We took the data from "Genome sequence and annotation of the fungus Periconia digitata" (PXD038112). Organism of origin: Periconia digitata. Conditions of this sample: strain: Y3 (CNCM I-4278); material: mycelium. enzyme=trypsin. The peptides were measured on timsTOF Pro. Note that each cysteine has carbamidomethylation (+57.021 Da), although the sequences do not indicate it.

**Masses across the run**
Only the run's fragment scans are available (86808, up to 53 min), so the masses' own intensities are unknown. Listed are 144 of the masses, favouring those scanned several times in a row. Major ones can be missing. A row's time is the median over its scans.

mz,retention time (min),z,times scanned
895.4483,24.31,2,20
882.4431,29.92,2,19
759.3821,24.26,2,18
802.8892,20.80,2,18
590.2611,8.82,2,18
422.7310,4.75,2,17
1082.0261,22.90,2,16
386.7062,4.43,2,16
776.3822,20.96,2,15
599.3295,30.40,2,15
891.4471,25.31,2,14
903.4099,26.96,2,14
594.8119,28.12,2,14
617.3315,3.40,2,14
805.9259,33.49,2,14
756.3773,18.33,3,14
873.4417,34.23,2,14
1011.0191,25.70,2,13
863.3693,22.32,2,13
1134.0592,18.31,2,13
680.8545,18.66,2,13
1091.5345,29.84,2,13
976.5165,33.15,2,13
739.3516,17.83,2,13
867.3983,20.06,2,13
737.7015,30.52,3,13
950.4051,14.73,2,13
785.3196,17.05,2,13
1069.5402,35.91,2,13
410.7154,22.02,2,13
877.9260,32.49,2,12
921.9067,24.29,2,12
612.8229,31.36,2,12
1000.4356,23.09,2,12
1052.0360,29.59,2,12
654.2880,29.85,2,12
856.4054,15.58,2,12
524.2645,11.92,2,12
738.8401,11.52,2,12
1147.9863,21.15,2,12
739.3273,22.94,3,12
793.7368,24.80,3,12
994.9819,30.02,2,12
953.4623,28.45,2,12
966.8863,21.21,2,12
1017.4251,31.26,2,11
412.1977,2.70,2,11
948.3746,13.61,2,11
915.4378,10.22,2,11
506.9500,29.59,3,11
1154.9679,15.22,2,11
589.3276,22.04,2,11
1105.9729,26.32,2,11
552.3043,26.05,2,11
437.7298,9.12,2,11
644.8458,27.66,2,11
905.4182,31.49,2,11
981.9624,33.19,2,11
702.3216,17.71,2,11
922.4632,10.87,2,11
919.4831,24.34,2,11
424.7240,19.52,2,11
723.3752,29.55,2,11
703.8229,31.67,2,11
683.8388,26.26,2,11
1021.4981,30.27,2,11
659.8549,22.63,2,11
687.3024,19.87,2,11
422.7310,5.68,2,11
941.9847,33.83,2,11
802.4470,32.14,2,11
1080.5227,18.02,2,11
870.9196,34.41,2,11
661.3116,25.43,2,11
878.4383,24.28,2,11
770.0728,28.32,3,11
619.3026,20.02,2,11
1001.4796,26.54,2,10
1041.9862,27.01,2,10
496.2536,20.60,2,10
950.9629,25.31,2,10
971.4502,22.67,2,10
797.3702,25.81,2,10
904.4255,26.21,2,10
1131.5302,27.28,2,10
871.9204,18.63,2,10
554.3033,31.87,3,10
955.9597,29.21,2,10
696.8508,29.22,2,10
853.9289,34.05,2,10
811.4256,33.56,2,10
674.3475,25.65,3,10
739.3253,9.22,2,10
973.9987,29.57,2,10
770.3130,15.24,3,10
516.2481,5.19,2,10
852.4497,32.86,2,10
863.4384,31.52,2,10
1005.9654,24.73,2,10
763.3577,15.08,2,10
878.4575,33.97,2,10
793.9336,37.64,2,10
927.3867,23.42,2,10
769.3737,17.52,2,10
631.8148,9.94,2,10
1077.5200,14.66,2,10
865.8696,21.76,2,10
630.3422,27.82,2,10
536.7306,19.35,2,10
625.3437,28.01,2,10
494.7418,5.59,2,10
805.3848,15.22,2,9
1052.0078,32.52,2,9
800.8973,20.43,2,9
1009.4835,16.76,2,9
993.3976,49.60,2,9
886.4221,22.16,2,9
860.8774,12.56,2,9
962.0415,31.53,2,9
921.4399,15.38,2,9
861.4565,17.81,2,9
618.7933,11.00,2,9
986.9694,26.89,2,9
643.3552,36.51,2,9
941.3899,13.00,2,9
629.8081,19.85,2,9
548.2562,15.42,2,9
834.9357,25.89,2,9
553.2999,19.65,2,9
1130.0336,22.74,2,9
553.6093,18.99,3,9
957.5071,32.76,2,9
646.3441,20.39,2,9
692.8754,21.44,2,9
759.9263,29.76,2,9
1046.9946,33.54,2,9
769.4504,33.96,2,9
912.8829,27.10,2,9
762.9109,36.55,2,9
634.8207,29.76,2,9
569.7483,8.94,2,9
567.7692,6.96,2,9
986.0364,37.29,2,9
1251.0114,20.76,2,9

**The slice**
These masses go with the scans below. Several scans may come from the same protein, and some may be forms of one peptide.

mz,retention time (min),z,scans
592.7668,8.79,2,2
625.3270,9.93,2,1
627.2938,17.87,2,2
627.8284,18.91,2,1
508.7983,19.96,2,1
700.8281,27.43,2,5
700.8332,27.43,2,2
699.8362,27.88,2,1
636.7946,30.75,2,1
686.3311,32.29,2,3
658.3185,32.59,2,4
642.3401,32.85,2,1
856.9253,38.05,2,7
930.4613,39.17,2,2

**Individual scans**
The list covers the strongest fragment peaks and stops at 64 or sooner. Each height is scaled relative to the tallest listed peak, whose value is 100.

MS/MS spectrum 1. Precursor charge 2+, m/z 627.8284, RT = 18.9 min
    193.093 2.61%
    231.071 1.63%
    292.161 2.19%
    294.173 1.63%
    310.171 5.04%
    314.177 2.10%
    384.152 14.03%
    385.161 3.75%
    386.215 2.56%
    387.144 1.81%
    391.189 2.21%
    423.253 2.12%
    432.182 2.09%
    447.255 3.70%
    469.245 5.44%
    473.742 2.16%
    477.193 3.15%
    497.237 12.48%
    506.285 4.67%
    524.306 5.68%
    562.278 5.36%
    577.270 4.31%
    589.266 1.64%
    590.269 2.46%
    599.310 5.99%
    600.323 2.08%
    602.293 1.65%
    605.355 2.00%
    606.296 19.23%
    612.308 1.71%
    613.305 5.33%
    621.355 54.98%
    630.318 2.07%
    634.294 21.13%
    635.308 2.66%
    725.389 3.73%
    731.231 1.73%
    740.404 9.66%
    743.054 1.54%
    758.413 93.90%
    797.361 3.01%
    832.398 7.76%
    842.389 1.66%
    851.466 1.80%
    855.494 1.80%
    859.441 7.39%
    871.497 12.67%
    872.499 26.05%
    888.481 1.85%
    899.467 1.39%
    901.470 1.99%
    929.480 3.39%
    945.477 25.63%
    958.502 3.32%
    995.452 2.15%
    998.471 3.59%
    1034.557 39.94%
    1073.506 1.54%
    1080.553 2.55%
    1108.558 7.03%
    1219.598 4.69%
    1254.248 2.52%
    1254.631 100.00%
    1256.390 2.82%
Annotated peaks: 310.171 -> y2 +YK | 423.253 -> y3 +I | 524.306 -> y4 +T | 621.355 -> y5 +P | 758.413 -> y6 +H | 871.497 -> y7 +I | 1034.557 -> y8 +Y | 599.310 -> y9^2 +Y | 384.152 -> b3 +GYY | 497.237 -> b4 +I | 634.294 -> b5 +H | 832.398 -> b7 +PT | 945.477 -> b8 +I | 292.161 -> y2-H2O | 506.285 -> y4-H2O | 740.404 -> y6-H2O | 193.093 -> a2 | 606.296 -> a5 | 577.270 -> int. YYIH
Best hit: GYYIHPTIYK
Confidence in the match: 99%
Also possible: none
Protein: Multifunctional fusion protein (PDIGIT_LOCUS550, A0A9W4XD73)

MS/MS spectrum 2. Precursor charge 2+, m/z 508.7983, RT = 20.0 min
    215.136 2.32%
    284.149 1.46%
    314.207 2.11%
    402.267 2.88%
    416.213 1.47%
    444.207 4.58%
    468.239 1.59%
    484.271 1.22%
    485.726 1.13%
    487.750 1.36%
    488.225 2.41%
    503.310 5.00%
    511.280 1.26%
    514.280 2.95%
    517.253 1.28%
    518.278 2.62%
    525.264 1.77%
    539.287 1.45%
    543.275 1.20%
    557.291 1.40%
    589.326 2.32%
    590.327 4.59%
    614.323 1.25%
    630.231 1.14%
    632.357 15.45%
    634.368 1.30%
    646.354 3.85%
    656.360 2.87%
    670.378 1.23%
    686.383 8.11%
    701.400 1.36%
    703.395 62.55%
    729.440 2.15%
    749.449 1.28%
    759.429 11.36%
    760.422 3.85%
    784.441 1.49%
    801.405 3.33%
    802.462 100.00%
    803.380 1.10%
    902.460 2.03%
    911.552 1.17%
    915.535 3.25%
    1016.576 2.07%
Annotated peaks: 402.267 -> y4 | 503.310 -> y5 +T | 632.357 -> y6 +E | 703.395 -> y7 +A | 802.462 -> y8 +V | 915.535 -> y9 +L | 215.136 -> b2 +TL | 314.207 -> b3 +V | 514.280 -> b5 +AE | 686.383 -> b7 +TA | 784.441 -> y8-H2O
Best hit: TLVAETAALK
Confidence in the match: 99%
Also possible: none
Protein: Multifunctional fusion protein (PDIGIT_LOCUS550, A0A9W4XD73)

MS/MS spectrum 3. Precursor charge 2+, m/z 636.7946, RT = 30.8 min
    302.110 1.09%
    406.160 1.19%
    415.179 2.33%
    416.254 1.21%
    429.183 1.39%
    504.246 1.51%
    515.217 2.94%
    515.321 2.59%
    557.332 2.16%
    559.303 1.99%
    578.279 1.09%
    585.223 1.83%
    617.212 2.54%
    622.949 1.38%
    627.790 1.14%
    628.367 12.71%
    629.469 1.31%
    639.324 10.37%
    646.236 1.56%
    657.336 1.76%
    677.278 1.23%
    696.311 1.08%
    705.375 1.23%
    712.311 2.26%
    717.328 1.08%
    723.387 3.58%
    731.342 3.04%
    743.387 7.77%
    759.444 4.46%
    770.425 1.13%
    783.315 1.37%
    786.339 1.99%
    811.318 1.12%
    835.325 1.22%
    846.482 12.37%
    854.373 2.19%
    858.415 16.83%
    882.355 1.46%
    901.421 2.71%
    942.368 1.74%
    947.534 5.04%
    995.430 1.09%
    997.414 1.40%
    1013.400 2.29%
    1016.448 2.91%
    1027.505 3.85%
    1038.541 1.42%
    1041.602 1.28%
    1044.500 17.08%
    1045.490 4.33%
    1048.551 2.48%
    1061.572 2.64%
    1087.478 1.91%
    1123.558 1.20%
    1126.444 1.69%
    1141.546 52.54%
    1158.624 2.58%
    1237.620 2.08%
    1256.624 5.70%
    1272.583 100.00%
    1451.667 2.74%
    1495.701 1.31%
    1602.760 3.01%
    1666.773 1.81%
Annotated peaks: 557.332 -> y5 | 628.367 -> y6 +A | 743.387 -> y7 +D | 858.415 -> y8 +D | 1044.500 -> y9 +W | 1141.546 -> y10 +P | 415.179 -> b3 +MPW | 942.368 -> b8 | 1013.400 -> b9 +A | 1123.558 -> y10-H2O | 627.790 -> p-H2O^2 | 1272.583 -> p
Best hit: MPWDDAPEALK
Confidence in the match: 99%
Also possible: none
Protein: Pyruvate decarboxylase (PDIGIT_LOCUS11556, A0A9W4UQC2)

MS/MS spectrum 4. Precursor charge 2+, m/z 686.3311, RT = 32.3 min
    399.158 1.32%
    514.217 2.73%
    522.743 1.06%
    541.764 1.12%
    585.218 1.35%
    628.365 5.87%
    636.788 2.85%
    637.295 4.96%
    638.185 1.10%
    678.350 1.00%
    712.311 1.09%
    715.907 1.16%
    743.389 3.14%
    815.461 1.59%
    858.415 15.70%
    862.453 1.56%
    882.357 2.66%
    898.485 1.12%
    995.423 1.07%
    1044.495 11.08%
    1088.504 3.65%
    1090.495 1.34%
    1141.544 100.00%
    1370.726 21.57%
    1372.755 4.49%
Relative to scan 3, the neutral mass is about 99.07 Da heavier. Recurring here: that scan's y6, y7, y8, y9 and y10.
Annotated peaks: 628.365 -> y6 | 743.389 -> y7 +D | 858.415 -> y8 +D | 1044.495 -> y9 +W | 1141.544 -> y10 +P
Best hit: VMPWDDAPEALK
Confidence in the match: 99%
Also possible: none
Protein: Pyruvate decarboxylase (PDIGIT_LOCUS11556, A0A9W4UQC2)

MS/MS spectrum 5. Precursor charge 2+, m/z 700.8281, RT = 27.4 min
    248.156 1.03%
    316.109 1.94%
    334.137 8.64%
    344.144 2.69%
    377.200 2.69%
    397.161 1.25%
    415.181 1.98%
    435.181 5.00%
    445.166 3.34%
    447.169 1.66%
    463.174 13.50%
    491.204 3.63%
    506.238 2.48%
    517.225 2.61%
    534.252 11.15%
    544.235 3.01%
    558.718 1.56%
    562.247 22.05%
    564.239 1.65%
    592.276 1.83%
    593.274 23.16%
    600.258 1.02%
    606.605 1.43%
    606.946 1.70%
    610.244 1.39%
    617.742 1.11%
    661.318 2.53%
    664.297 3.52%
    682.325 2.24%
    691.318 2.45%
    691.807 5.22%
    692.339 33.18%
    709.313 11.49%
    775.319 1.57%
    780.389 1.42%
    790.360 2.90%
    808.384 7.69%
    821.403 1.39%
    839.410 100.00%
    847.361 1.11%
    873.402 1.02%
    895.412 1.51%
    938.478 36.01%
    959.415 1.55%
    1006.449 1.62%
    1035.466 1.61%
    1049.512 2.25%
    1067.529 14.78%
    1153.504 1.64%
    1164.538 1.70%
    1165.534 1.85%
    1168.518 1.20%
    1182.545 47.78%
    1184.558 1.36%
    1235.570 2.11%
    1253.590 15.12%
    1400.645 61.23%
Annotated peaks: 248.156 -> y2 +TK | 377.200 -> y3 +E | 506.238 -> y4 +E | 593.274 -> y5 +S | 692.339 -> y6 +V | 839.410 -> y7 +F | 938.478 -> y8 +V | 1067.529 -> y9 +E | 1182.545 -> y10 +D | 1253.590 -> y11 +A | 334.137 -> b3 +FAD | 463.174 -> b4 +E | 562.247 -> b5 +V | 709.313 -> b6 +F | 808.384 -> b7 +V | 895.412 -> b8 +S | 1153.504 -> b10 +EE | 821.403 -> y7-H2O | 1049.512 -> y9-H2O | 1164.538 -> y10-H2O | 1235.570 -> y11-H2O | 445.166 -> b4-H2O | 544.235 -> b5-H2O | 1006.449 -> b9-H2O | 435.181 -> a4 | 534.252 -> a5 | 780.389 -> a7 | 1400.645 -> p | 316.109 -> int. ADE | 344.144 -> int. DEV | 415.181 -> int. ADEV | 447.169 -> int. SEET | 1165.534 -> y10-H2O M+1
Best hit: FADEVFVSEETK
Confidence in the match: 99%
Also possible: none
Protein: Pyruvate decarboxylase (PDIGIT_LOCUS11556, A0A9W4UQC2)

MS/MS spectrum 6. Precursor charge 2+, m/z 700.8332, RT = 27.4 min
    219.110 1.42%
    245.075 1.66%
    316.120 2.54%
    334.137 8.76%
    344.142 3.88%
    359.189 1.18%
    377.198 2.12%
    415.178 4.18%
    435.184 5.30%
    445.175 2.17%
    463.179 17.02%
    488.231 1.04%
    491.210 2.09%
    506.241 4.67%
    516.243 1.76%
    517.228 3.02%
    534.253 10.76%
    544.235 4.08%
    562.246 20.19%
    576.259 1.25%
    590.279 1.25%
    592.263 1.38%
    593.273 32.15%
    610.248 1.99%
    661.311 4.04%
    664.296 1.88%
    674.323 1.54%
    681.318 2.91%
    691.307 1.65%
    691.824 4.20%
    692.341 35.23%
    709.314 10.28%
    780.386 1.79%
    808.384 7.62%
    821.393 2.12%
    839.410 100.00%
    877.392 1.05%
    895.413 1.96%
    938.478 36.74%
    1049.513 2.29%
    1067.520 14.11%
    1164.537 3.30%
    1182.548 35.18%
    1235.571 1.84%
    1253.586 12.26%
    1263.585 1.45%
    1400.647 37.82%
Same precursor as scan 5 and at about the same time. Recurring here: scan 5's y4, y5, y6, y7, y8, y9, y10 and y11.
Annotated peaks: 377.198 -> y3 +ETK | 506.241 -> y4 +E | 593.273 -> y5 +S | 692.341 -> y6 +V | 839.410 -> y7 +F | 938.478 -> y8 +V | 1067.520 -> y9 +E | 1182.548 -> y10 +D | 1253.586 -> y11 +A | 219.110 -> b2 +FA | 334.137 -> b3 +D | 463.179 -> b4 +E | 562.246 -> b5 +V | 709.314 -> b6 +F | 808.384 -> b7 +V | 895.413 -> b8 +S | 359.189 -> y3-H2O | 488.231 -> y4-H2O | 674.323 -> y6-H2O | 821.393 -> y7-H2O | 1049.513 -> y9-H2O | 1164.537 -> y10-H2O | 1235.571 -> y11-H2O | 445.175 -> b4-H2O | 544.235 -> b5-H2O | 691.307 -> b6-H2O | 877.392 -> b8-H2O | 435.184 -> a4 | 534.253 -> a5 | 681.318 -> a6 | 780.386 -> a7 | 691.824 -> p-H2O^2 | 1400.647 -> p | 245.075 -> int. DE | 344.142 -> int. DEV | 415.178 -> int. ADEV | 491.210 -> int. DEVF
Best hit: FADEVFVSEETK
Confidence in the match: 99%
Also possible: none
Protein: Pyruvate decarboxylase (PDIGIT_LOCUS11556, A0A9W4UQC2)

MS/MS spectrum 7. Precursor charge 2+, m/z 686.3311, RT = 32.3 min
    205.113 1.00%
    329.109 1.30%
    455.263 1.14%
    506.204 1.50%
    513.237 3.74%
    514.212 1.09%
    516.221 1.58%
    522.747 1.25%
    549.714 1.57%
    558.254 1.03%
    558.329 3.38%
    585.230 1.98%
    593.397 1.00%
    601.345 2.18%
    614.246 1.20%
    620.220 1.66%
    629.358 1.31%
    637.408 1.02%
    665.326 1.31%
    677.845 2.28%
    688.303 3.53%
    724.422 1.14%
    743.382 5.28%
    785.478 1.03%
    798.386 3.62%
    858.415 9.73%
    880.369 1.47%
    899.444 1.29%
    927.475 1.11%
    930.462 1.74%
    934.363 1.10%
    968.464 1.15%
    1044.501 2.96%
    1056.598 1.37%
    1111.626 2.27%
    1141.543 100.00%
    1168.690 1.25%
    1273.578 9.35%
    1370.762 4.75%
Same precursor as scan 4 and at about the same time. Shared peaks include that scan's y7, y8, y9 and y10.
Annotated peaks: 743.382 -> y7 | 858.415 -> y8 +D | 1044.501 -> y9 +W | 522.747 -> y9^2 | 1141.543 -> y10 +P | 585.230 -> int. PWDDA
Best hit: VMPWDDAPEALK
Confidence in the match: 70%
Also possible: something unlisted, 30%
Protein: Pyruvate decarboxylase (PDIGIT_LOCUS11556, A0A9W4UQC2), if the peptide is right

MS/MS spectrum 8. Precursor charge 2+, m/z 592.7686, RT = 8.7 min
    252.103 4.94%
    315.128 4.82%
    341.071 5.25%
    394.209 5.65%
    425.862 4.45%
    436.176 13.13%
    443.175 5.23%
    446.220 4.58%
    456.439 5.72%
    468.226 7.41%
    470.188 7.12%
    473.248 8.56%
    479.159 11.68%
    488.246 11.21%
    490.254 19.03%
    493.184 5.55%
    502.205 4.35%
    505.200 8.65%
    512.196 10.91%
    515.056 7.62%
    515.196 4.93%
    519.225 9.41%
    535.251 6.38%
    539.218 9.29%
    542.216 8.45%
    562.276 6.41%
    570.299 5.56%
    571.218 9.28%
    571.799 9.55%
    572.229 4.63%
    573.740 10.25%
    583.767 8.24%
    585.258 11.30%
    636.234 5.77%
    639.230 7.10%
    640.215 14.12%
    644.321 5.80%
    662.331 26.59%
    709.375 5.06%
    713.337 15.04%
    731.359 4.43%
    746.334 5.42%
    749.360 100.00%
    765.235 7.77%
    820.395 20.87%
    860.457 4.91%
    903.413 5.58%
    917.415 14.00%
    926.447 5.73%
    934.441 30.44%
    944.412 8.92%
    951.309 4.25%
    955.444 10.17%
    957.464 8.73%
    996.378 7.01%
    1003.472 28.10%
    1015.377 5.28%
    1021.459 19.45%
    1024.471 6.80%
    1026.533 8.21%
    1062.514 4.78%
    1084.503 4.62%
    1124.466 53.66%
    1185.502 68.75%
Annotated peaks: 490.254 -> y4 | 662.331 -> y6 +TA | 749.360 -> y7 +S | 820.395 -> y8 +A | 934.441 -> y9 +N | 1021.459 -> y10 +S | 436.176 -> b4 | 644.321 -> y6-H2O | 731.359 -> y7-H2O | 917.415 -> y9-NH3 | 1003.472 -> y10-H2O | 505.200 -> b5-H2O | 583.767 -> p-H2O^2
Best hit: YSNASTADVEK
Confidence in the match: 99%
Also possible: none
Protein: Multifunctional fusion protein (PDIGIT_LOCUS550, A0A9W4XD73)

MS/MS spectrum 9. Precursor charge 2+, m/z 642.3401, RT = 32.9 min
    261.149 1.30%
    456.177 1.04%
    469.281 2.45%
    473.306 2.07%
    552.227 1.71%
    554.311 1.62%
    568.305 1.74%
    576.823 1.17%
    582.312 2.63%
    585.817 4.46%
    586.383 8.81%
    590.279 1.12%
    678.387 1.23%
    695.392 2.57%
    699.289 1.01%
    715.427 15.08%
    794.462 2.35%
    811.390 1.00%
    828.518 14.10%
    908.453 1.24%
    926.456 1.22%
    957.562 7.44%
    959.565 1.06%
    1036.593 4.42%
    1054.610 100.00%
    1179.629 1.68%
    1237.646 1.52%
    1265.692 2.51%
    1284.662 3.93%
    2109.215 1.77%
Annotated peaks: 473.306 -> y5 | 586.383 -> y6 +L | 715.427 -> y7 +E | 828.518 -> y8 +L | 957.562 -> y9 +E | 1054.610 -> y10 +P | 456.177 -> b4 | 811.390 -> b7 +LEL | 1036.593 -> y10-H2O | 552.227 -> b5-NH3 | 582.312 -> int. PELEL | 695.392 -> int. PELELL
Best hit: NDPELELLVGGK
Confidence in the match: 99%
Also possible: none
Protein: Multifunctional fusion protein (PDIGIT_LOCUS550, A0A9W4XD73)

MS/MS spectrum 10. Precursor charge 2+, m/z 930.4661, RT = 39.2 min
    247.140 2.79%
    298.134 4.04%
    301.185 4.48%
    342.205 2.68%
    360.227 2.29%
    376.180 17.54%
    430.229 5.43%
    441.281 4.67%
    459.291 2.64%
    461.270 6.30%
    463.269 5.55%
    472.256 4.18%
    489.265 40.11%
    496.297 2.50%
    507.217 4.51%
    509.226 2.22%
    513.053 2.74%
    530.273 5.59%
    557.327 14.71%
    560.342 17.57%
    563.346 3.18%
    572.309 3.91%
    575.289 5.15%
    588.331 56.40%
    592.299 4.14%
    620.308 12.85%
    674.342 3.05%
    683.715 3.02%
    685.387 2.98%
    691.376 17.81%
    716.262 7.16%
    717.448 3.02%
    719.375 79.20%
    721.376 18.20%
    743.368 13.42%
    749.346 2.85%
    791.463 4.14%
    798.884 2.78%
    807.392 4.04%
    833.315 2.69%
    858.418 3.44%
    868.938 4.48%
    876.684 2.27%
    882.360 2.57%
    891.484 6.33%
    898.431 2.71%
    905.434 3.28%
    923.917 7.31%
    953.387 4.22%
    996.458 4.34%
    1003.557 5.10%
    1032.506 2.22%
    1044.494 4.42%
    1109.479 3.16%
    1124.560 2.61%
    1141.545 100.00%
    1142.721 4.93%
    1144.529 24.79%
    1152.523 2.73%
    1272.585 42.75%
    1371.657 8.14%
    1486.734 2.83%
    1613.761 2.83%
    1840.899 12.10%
Against scan 4, this peptide measures about 488.27 Da heavier. Recurring here: scan 4's y8, y9 and y10.
Annotated peaks: 557.327 -> y5 | 858.418 -> y8 +DDA | 1044.494 -> y9 +W | 1141.545 -> y10 +P | 1272.585 -> y11 +M | 1371.657 -> y12 +V | 1613.761 -> y14 +EL | 807.392 -> y14^2 | 247.140 -> b2 +FV | 376.180 -> b3 +E | 489.265 -> b4 +L | 588.331 -> b5 +V | 719.375 -> b6 +M | 798.884 -> y14-NH3^2 | 461.270 -> a4 | 560.342 -> a5 | 691.376 -> a6
Best hit: FVELVMPWDDAPEALK
Confidence in the match: 99%
Also possible: none
Protein: Pyruvate decarboxylase (PDIGIT_LOCUS11556, A0A9W4UQC2)

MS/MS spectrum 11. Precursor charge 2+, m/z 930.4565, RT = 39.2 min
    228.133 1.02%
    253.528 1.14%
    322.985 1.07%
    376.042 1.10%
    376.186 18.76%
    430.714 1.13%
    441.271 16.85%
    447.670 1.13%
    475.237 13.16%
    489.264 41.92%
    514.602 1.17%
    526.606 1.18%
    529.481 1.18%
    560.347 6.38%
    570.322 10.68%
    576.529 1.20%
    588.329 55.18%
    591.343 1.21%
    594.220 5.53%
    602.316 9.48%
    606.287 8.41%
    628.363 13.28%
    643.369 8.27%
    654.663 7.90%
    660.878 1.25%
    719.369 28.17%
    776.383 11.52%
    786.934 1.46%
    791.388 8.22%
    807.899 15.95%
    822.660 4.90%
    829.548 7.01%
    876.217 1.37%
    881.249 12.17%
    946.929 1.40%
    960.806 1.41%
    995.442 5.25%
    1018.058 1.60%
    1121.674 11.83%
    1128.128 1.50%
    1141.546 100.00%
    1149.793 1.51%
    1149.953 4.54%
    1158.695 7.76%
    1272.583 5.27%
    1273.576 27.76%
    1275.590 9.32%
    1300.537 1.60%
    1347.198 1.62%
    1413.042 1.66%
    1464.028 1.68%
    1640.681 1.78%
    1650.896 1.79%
The same precursor as scan 10 and at about the same time. Recurring here: that scan's b3, b4, b5, b6, y10 and y11.
Annotated peaks: 628.363 -> y6 | 1141.546 -> y10 | 1272.583 -> y11 +M | 376.186 -> b3 +FVE | 489.264 -> b4 +L | 588.329 -> b5 +V | 719.369 -> b6 +M | 570.322 -> b5-H2O
Best hit: FVELVMPWDDAPEALK
Confidence in the match: 90%
Also possible: none
Protein: Pyruvate decarboxylase (PDIGIT_LOCUS11556, A0A9W4UQC2)

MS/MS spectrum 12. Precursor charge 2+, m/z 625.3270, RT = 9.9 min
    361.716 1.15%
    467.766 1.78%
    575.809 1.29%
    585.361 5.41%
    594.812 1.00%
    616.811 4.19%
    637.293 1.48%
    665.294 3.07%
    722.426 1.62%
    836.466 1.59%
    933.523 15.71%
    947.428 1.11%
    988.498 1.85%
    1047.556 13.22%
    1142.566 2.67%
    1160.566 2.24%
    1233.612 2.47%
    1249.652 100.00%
Annotated peaks: 585.361 -> y5 | 722.426 -> y6 +H | 361.716 -> y6^2 | 836.466 -> y7 +N | 933.523 -> y8 +P | 1047.556 -> y9 +N | 665.294 -> b6 | 988.498 -> b9 +PLL | 616.811 -> p-NH3^2 | 1249.652 -> p
Best hit: TTNPNHPLLSR
Confidence in the match: 99%
Also possible: none
Protein: Multifunctional fusion protein (PDIGIT_LOCUS550, A0A9W4XD73)

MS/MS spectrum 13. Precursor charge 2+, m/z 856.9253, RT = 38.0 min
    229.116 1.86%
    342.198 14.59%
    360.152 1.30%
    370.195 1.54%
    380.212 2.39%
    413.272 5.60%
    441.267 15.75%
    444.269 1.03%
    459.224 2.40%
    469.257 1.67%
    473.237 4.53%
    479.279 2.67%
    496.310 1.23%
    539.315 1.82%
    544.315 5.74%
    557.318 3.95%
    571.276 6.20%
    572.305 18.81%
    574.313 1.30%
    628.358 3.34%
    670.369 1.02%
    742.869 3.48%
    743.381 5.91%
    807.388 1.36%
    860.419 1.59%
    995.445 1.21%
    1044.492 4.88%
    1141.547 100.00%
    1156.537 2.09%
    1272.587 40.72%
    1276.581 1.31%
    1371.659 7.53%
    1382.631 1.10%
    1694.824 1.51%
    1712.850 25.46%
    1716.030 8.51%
Compared with scan 11, the neutral mass is about 147.06 Da lighter. Shared peaks include scan 11's y6, y10 and y11. Shifted by that mass: that scan's b4 to 342.198 (b3 here), b5 to 441.267 (b4 here), b6 to 572.305 (b5 here).
Annotated peaks: 557.318 -> y5 | 628.358 -> y6 +A | 743.381 -> y7 +D | 1044.492 -> y9 +WD | 1141.547 -> y10 +P | 571.276 -> y10^2 | 1272.587 -> y11 +M | 1371.659 -> y12 +V | 742.869 -> y13^2 +L | 807.388 -> y14^2 +E | 229.116 -> b2 +VE | 342.198 -> b3 +L | 441.267 -> b4 +V | 572.305 -> b5 +M | 1156.537 -> b10 | 1382.631 -> b12 +PE | 539.315 -> y5-H2O | 413.272 -> a4 | 544.315 -> a5 | 1712.850 -> p | 473.237 -> int. ELVM
Best hit: VELVMPWDDAPEALK
Confidence in the match: 99%
Also possible: none
Protein: Pyruvate decarboxylase (PDIGIT_LOCUS11556, A0A9W4UQC2)

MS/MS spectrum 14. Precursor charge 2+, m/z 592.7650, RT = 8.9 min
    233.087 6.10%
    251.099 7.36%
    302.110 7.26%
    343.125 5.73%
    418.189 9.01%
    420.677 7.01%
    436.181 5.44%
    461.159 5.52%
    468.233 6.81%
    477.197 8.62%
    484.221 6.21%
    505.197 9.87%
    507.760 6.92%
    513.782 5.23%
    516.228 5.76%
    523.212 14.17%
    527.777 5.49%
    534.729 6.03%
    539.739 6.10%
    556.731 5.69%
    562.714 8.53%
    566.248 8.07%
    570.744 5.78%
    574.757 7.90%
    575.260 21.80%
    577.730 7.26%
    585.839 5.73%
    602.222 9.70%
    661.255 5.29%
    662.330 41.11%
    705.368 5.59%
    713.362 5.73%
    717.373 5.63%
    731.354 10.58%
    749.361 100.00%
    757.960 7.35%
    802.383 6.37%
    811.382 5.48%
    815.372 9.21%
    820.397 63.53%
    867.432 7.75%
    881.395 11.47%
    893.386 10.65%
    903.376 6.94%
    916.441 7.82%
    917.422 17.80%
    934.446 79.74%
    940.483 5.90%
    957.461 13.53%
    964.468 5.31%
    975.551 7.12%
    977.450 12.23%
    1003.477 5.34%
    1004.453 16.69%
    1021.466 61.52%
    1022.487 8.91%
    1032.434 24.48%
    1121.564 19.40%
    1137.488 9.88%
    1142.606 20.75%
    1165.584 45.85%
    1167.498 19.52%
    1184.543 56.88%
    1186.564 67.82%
The same precursor as scan 8 and at about the same time. The peaks in common include scan 8's b4, y6, y7, y8, y9 and y10.
Annotated peaks: 662.330 -> y6 | 749.361 -> y7 +S | 820.397 -> y8 +A | 934.446 -> y9 +N | 1021.466 -> y10 +S | 251.099 -> b2 +YS | 436.181 -> b4 +NA | 523.212 -> b5 +S | 731.354 -> y7-H2O | 802.383 -> y8-H2O | 916.441 -> y9-H2O | 917.422 -> y9-NH3 | 1003.477 -> y10-H2O | 1004.453 -> y10-NH3 | 233.087 -> b2-H2O | 505.197 -> b5-H2O
Best hit: YSNASTADVEK
Confidence in the match: 99%
Also possible: none
Protein: Multifunctional fusion protein (PDIGIT_LOCUS550, A0A9W4XD73)

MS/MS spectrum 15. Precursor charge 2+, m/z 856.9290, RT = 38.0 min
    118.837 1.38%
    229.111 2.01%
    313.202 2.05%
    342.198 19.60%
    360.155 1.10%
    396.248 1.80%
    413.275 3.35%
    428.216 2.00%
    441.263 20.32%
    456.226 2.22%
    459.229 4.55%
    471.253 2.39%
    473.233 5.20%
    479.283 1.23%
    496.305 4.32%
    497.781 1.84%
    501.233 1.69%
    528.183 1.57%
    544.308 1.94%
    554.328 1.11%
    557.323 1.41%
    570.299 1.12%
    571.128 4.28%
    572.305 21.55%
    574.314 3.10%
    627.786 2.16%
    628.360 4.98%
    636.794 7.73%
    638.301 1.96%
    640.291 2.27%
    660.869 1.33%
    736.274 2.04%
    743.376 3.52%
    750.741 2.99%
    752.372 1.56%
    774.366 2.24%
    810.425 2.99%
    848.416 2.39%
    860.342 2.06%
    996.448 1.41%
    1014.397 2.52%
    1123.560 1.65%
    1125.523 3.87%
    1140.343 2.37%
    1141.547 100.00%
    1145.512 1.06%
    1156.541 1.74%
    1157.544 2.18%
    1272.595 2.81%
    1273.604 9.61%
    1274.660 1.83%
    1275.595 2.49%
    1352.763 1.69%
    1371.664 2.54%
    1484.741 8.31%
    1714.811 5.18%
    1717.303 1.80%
Same precursor as scan 13 and at about the same time. The peaks in common include scan 13's b5, b10, y5, y6, y7, y10, y11 and y12.
Annotated peaks: 557.323 -> y5 | 628.360 -> y6 +A | 743.376 -> y7 +D | 1141.547 -> y10 +PWD | 1272.595 -> y11 +M | 636.794 -> y11^2 | 1371.664 -> y12 +V | 1484.741 -> y13 +L | 342.198 -> b3 +VEL | 441.263 -> b4 +V | 572.305 -> b5 +M | 1156.541 -> b10 | 1123.560 -> y10-H2O | 627.786 -> y11-H2O^2 | 413.275 -> a4 | 544.308 -> a5 | 848.416 -> p-NH3^2 | 1157.544 -> b10 M+1
Best hit: VELVMPWDDAPEALK
Confidence in the match: 90%
Also possible: none
Protein: Pyruvate decarboxylase (PDIGIT_LOCUS11556, A0A9W4UQC2)

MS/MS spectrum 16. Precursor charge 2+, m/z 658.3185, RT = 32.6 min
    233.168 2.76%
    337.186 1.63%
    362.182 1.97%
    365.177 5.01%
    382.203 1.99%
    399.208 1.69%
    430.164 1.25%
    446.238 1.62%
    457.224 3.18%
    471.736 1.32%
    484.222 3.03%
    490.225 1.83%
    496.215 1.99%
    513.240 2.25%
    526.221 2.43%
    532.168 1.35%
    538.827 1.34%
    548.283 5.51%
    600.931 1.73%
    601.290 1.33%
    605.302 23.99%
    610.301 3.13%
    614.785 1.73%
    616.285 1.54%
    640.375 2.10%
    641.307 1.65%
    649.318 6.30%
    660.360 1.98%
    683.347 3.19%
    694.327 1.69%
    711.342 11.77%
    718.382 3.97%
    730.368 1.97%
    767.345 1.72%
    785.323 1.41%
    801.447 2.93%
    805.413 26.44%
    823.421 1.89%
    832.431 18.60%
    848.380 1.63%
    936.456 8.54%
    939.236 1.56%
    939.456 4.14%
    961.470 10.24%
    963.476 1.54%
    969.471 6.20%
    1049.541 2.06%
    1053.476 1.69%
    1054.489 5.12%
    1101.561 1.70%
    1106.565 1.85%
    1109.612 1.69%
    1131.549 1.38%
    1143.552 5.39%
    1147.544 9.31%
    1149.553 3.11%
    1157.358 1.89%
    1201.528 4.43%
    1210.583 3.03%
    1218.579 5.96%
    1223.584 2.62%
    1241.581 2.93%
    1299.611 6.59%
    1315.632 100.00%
Annotated peaks: 605.302 -> y5 | 718.382 -> y6 +L | 832.431 -> y7 +N | 961.470 -> y8 +E | 1147.544 -> y9 +W | 1218.579 -> y10 +A | 484.222 -> b4 | 711.342 -> b6 +NL | 601.290 -> y10-NH3^2 | 694.327 -> b6-NH3 | 683.347 -> a6 | 649.318 -> p-H2O^2 | 1315.632 -> p
Best hit: PAWENLPFADR
Confidence in the match: 99%
Also possible: none
Protein: Multifunctional fusion protein (PDIGIT_LOCUS550, A0A9W4XD73)

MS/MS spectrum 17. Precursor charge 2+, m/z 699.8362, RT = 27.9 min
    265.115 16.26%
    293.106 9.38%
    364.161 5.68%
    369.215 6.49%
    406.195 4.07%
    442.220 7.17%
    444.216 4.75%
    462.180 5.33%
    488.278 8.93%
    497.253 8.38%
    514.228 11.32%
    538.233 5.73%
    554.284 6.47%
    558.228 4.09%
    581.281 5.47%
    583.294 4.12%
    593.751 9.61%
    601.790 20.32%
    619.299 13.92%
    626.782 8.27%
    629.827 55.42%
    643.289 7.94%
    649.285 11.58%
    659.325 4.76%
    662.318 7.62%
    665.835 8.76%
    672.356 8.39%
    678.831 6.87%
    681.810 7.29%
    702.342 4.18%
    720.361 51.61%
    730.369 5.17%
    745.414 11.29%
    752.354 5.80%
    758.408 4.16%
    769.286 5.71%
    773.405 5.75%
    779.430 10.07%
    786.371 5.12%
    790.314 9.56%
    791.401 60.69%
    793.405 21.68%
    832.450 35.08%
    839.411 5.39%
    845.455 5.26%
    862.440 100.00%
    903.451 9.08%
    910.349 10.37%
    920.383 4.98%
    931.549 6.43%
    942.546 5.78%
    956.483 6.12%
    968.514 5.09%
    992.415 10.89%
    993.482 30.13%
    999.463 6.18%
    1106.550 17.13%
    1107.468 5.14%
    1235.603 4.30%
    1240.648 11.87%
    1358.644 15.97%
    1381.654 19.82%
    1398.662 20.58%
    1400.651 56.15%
Annotated peaks: 488.278 -> y5 | 720.361 -> y7 +TM | 791.401 -> y8 +A | 862.440 -> y9 +A | 993.482 -> y10 +M | 1106.550 -> y11 +I | 1235.603 -> y12 +E | 293.106 -> b2 +YE | 406.195 -> b3 +I | 265.115 -> a2 | 1398.662 -> p
Best hit: YEIMAATMVGQGK
Confidence in the match: 99%
Also possible: none
Protein: Multifunctional fusion protein (PDIGIT_LOCUS550, A0A9W4XD73)

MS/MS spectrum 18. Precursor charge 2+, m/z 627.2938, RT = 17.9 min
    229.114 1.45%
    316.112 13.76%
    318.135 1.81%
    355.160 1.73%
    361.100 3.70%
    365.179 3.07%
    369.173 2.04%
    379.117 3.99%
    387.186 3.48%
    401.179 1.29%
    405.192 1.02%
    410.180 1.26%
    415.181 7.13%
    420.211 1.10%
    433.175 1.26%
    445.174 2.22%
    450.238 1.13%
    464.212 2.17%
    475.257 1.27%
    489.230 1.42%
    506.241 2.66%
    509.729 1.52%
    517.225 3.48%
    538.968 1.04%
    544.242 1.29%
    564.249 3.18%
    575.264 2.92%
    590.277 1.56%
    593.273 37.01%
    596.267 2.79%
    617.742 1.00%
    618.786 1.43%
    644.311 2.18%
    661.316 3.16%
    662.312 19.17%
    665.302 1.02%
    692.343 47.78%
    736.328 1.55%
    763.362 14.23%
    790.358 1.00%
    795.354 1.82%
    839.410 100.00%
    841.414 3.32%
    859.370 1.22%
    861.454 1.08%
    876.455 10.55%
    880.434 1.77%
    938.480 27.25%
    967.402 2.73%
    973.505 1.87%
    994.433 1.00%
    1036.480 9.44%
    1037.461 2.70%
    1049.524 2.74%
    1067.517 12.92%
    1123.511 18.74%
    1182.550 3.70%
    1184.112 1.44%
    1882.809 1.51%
Against scan 5, the neutral mass is about 147.07 Da lighter. Recurring here: scan 5's y4, y5, y6, y7, y8, y9 and y10. Shifted by that mass: that scan's b4 to 316.112 (b3 here), b5 to 415.181 (b4 here), b7 to 661.316 (b6 here).
Annotated peaks: 506.241 -> y4 | 593.273 -> y5 +S | 692.343 -> y6 +V | 839.410 -> y7 +F | 420.211 -> y7^2 | 938.480 -> y8 +V | 1067.517 -> y9 +E | 1182.550 -> y10 +D | 316.112 -> b3 +ADE | 415.181 -> b4 +V | 661.316 -> b6 +FV | 575.264 -> y5-H2O | 544.242 -> b5-H2O | 859.370 -> b8-H2O | 387.186 -> a4 | 618.786 -> p-NH3^2
Best hit: ADEVFVSEETK
Confidence in the match: 99%
Also possible: none
Protein: Pyruvate decarboxylase (PDIGIT_LOCUS11556, A0A9W4UQC2)

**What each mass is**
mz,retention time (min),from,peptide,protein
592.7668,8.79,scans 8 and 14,YSNASTADVEK,Multifunctional fusion protein (A0A9W4XD73)
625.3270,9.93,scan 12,TTNPNHPLLSR,Multifunctional fusion protein (A0A9W4XD73)
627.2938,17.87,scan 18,ADEVFVSEETK,Pyruvate decarboxylase (A0A9W4UQC2)
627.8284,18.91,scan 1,GYYIHPTIYK,Multifunctional fusion protein (A0A9W4XD73)
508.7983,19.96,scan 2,TLVAETAALK,Multifunctional fusion protein (A0A9W4XD73)
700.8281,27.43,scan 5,FADEVFVSEETK,Pyruvate decarboxylase (A0A9W4UQC2)
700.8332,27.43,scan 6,FADEVFVSEETK,Pyruvate decarboxylase (A0A9W4UQC2)
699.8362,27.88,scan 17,YEIMAATMVGQGK,Multifunctional fusion protein (A0A9W4XD73)
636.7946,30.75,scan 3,MPWDDAPEALK,Pyruvate decarboxylase (A0A9W4UQC2)
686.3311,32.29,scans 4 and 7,VMPWDDAPEALK,Pyruvate decarboxylase (A0A9W4UQC2)
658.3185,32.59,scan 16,PAWENLPFADR,Multifunctional fusion protein (A0A9W4XD73)
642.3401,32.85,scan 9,NDPELELLVGGK,Multifunctional fusion protein (A0A9W4XD73)
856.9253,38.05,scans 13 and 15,VELVMPWDDAPEALK,Pyruvate decarboxylase (A0A9W4UQC2)
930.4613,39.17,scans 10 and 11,FVELVMPWDDAPEALK,Pyruvate decarboxylase (A0A9W4UQC2)

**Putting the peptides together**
- Scans 1, 2, 8, 9, 12, 14, 16 and 17: 7 peptides of Multifunctional fusion protein (PDIGIT_LOCUS550, A0A9W4XD73). These scans cover residues 107-117, 127-137, 154-166, 383-392, 424-435 and 441-461 of its 582 residues.
- Scans 3, 4, 5, 6, 10, 11, 13, 15 and 18: 6 peptides of Pyruvate decarboxylase (PDIGIT_LOCUS11556, A0A9W4UQC2). These scans cover residues 533-544 and 548-563 of its 574 residues. Scan 7 may belong here too.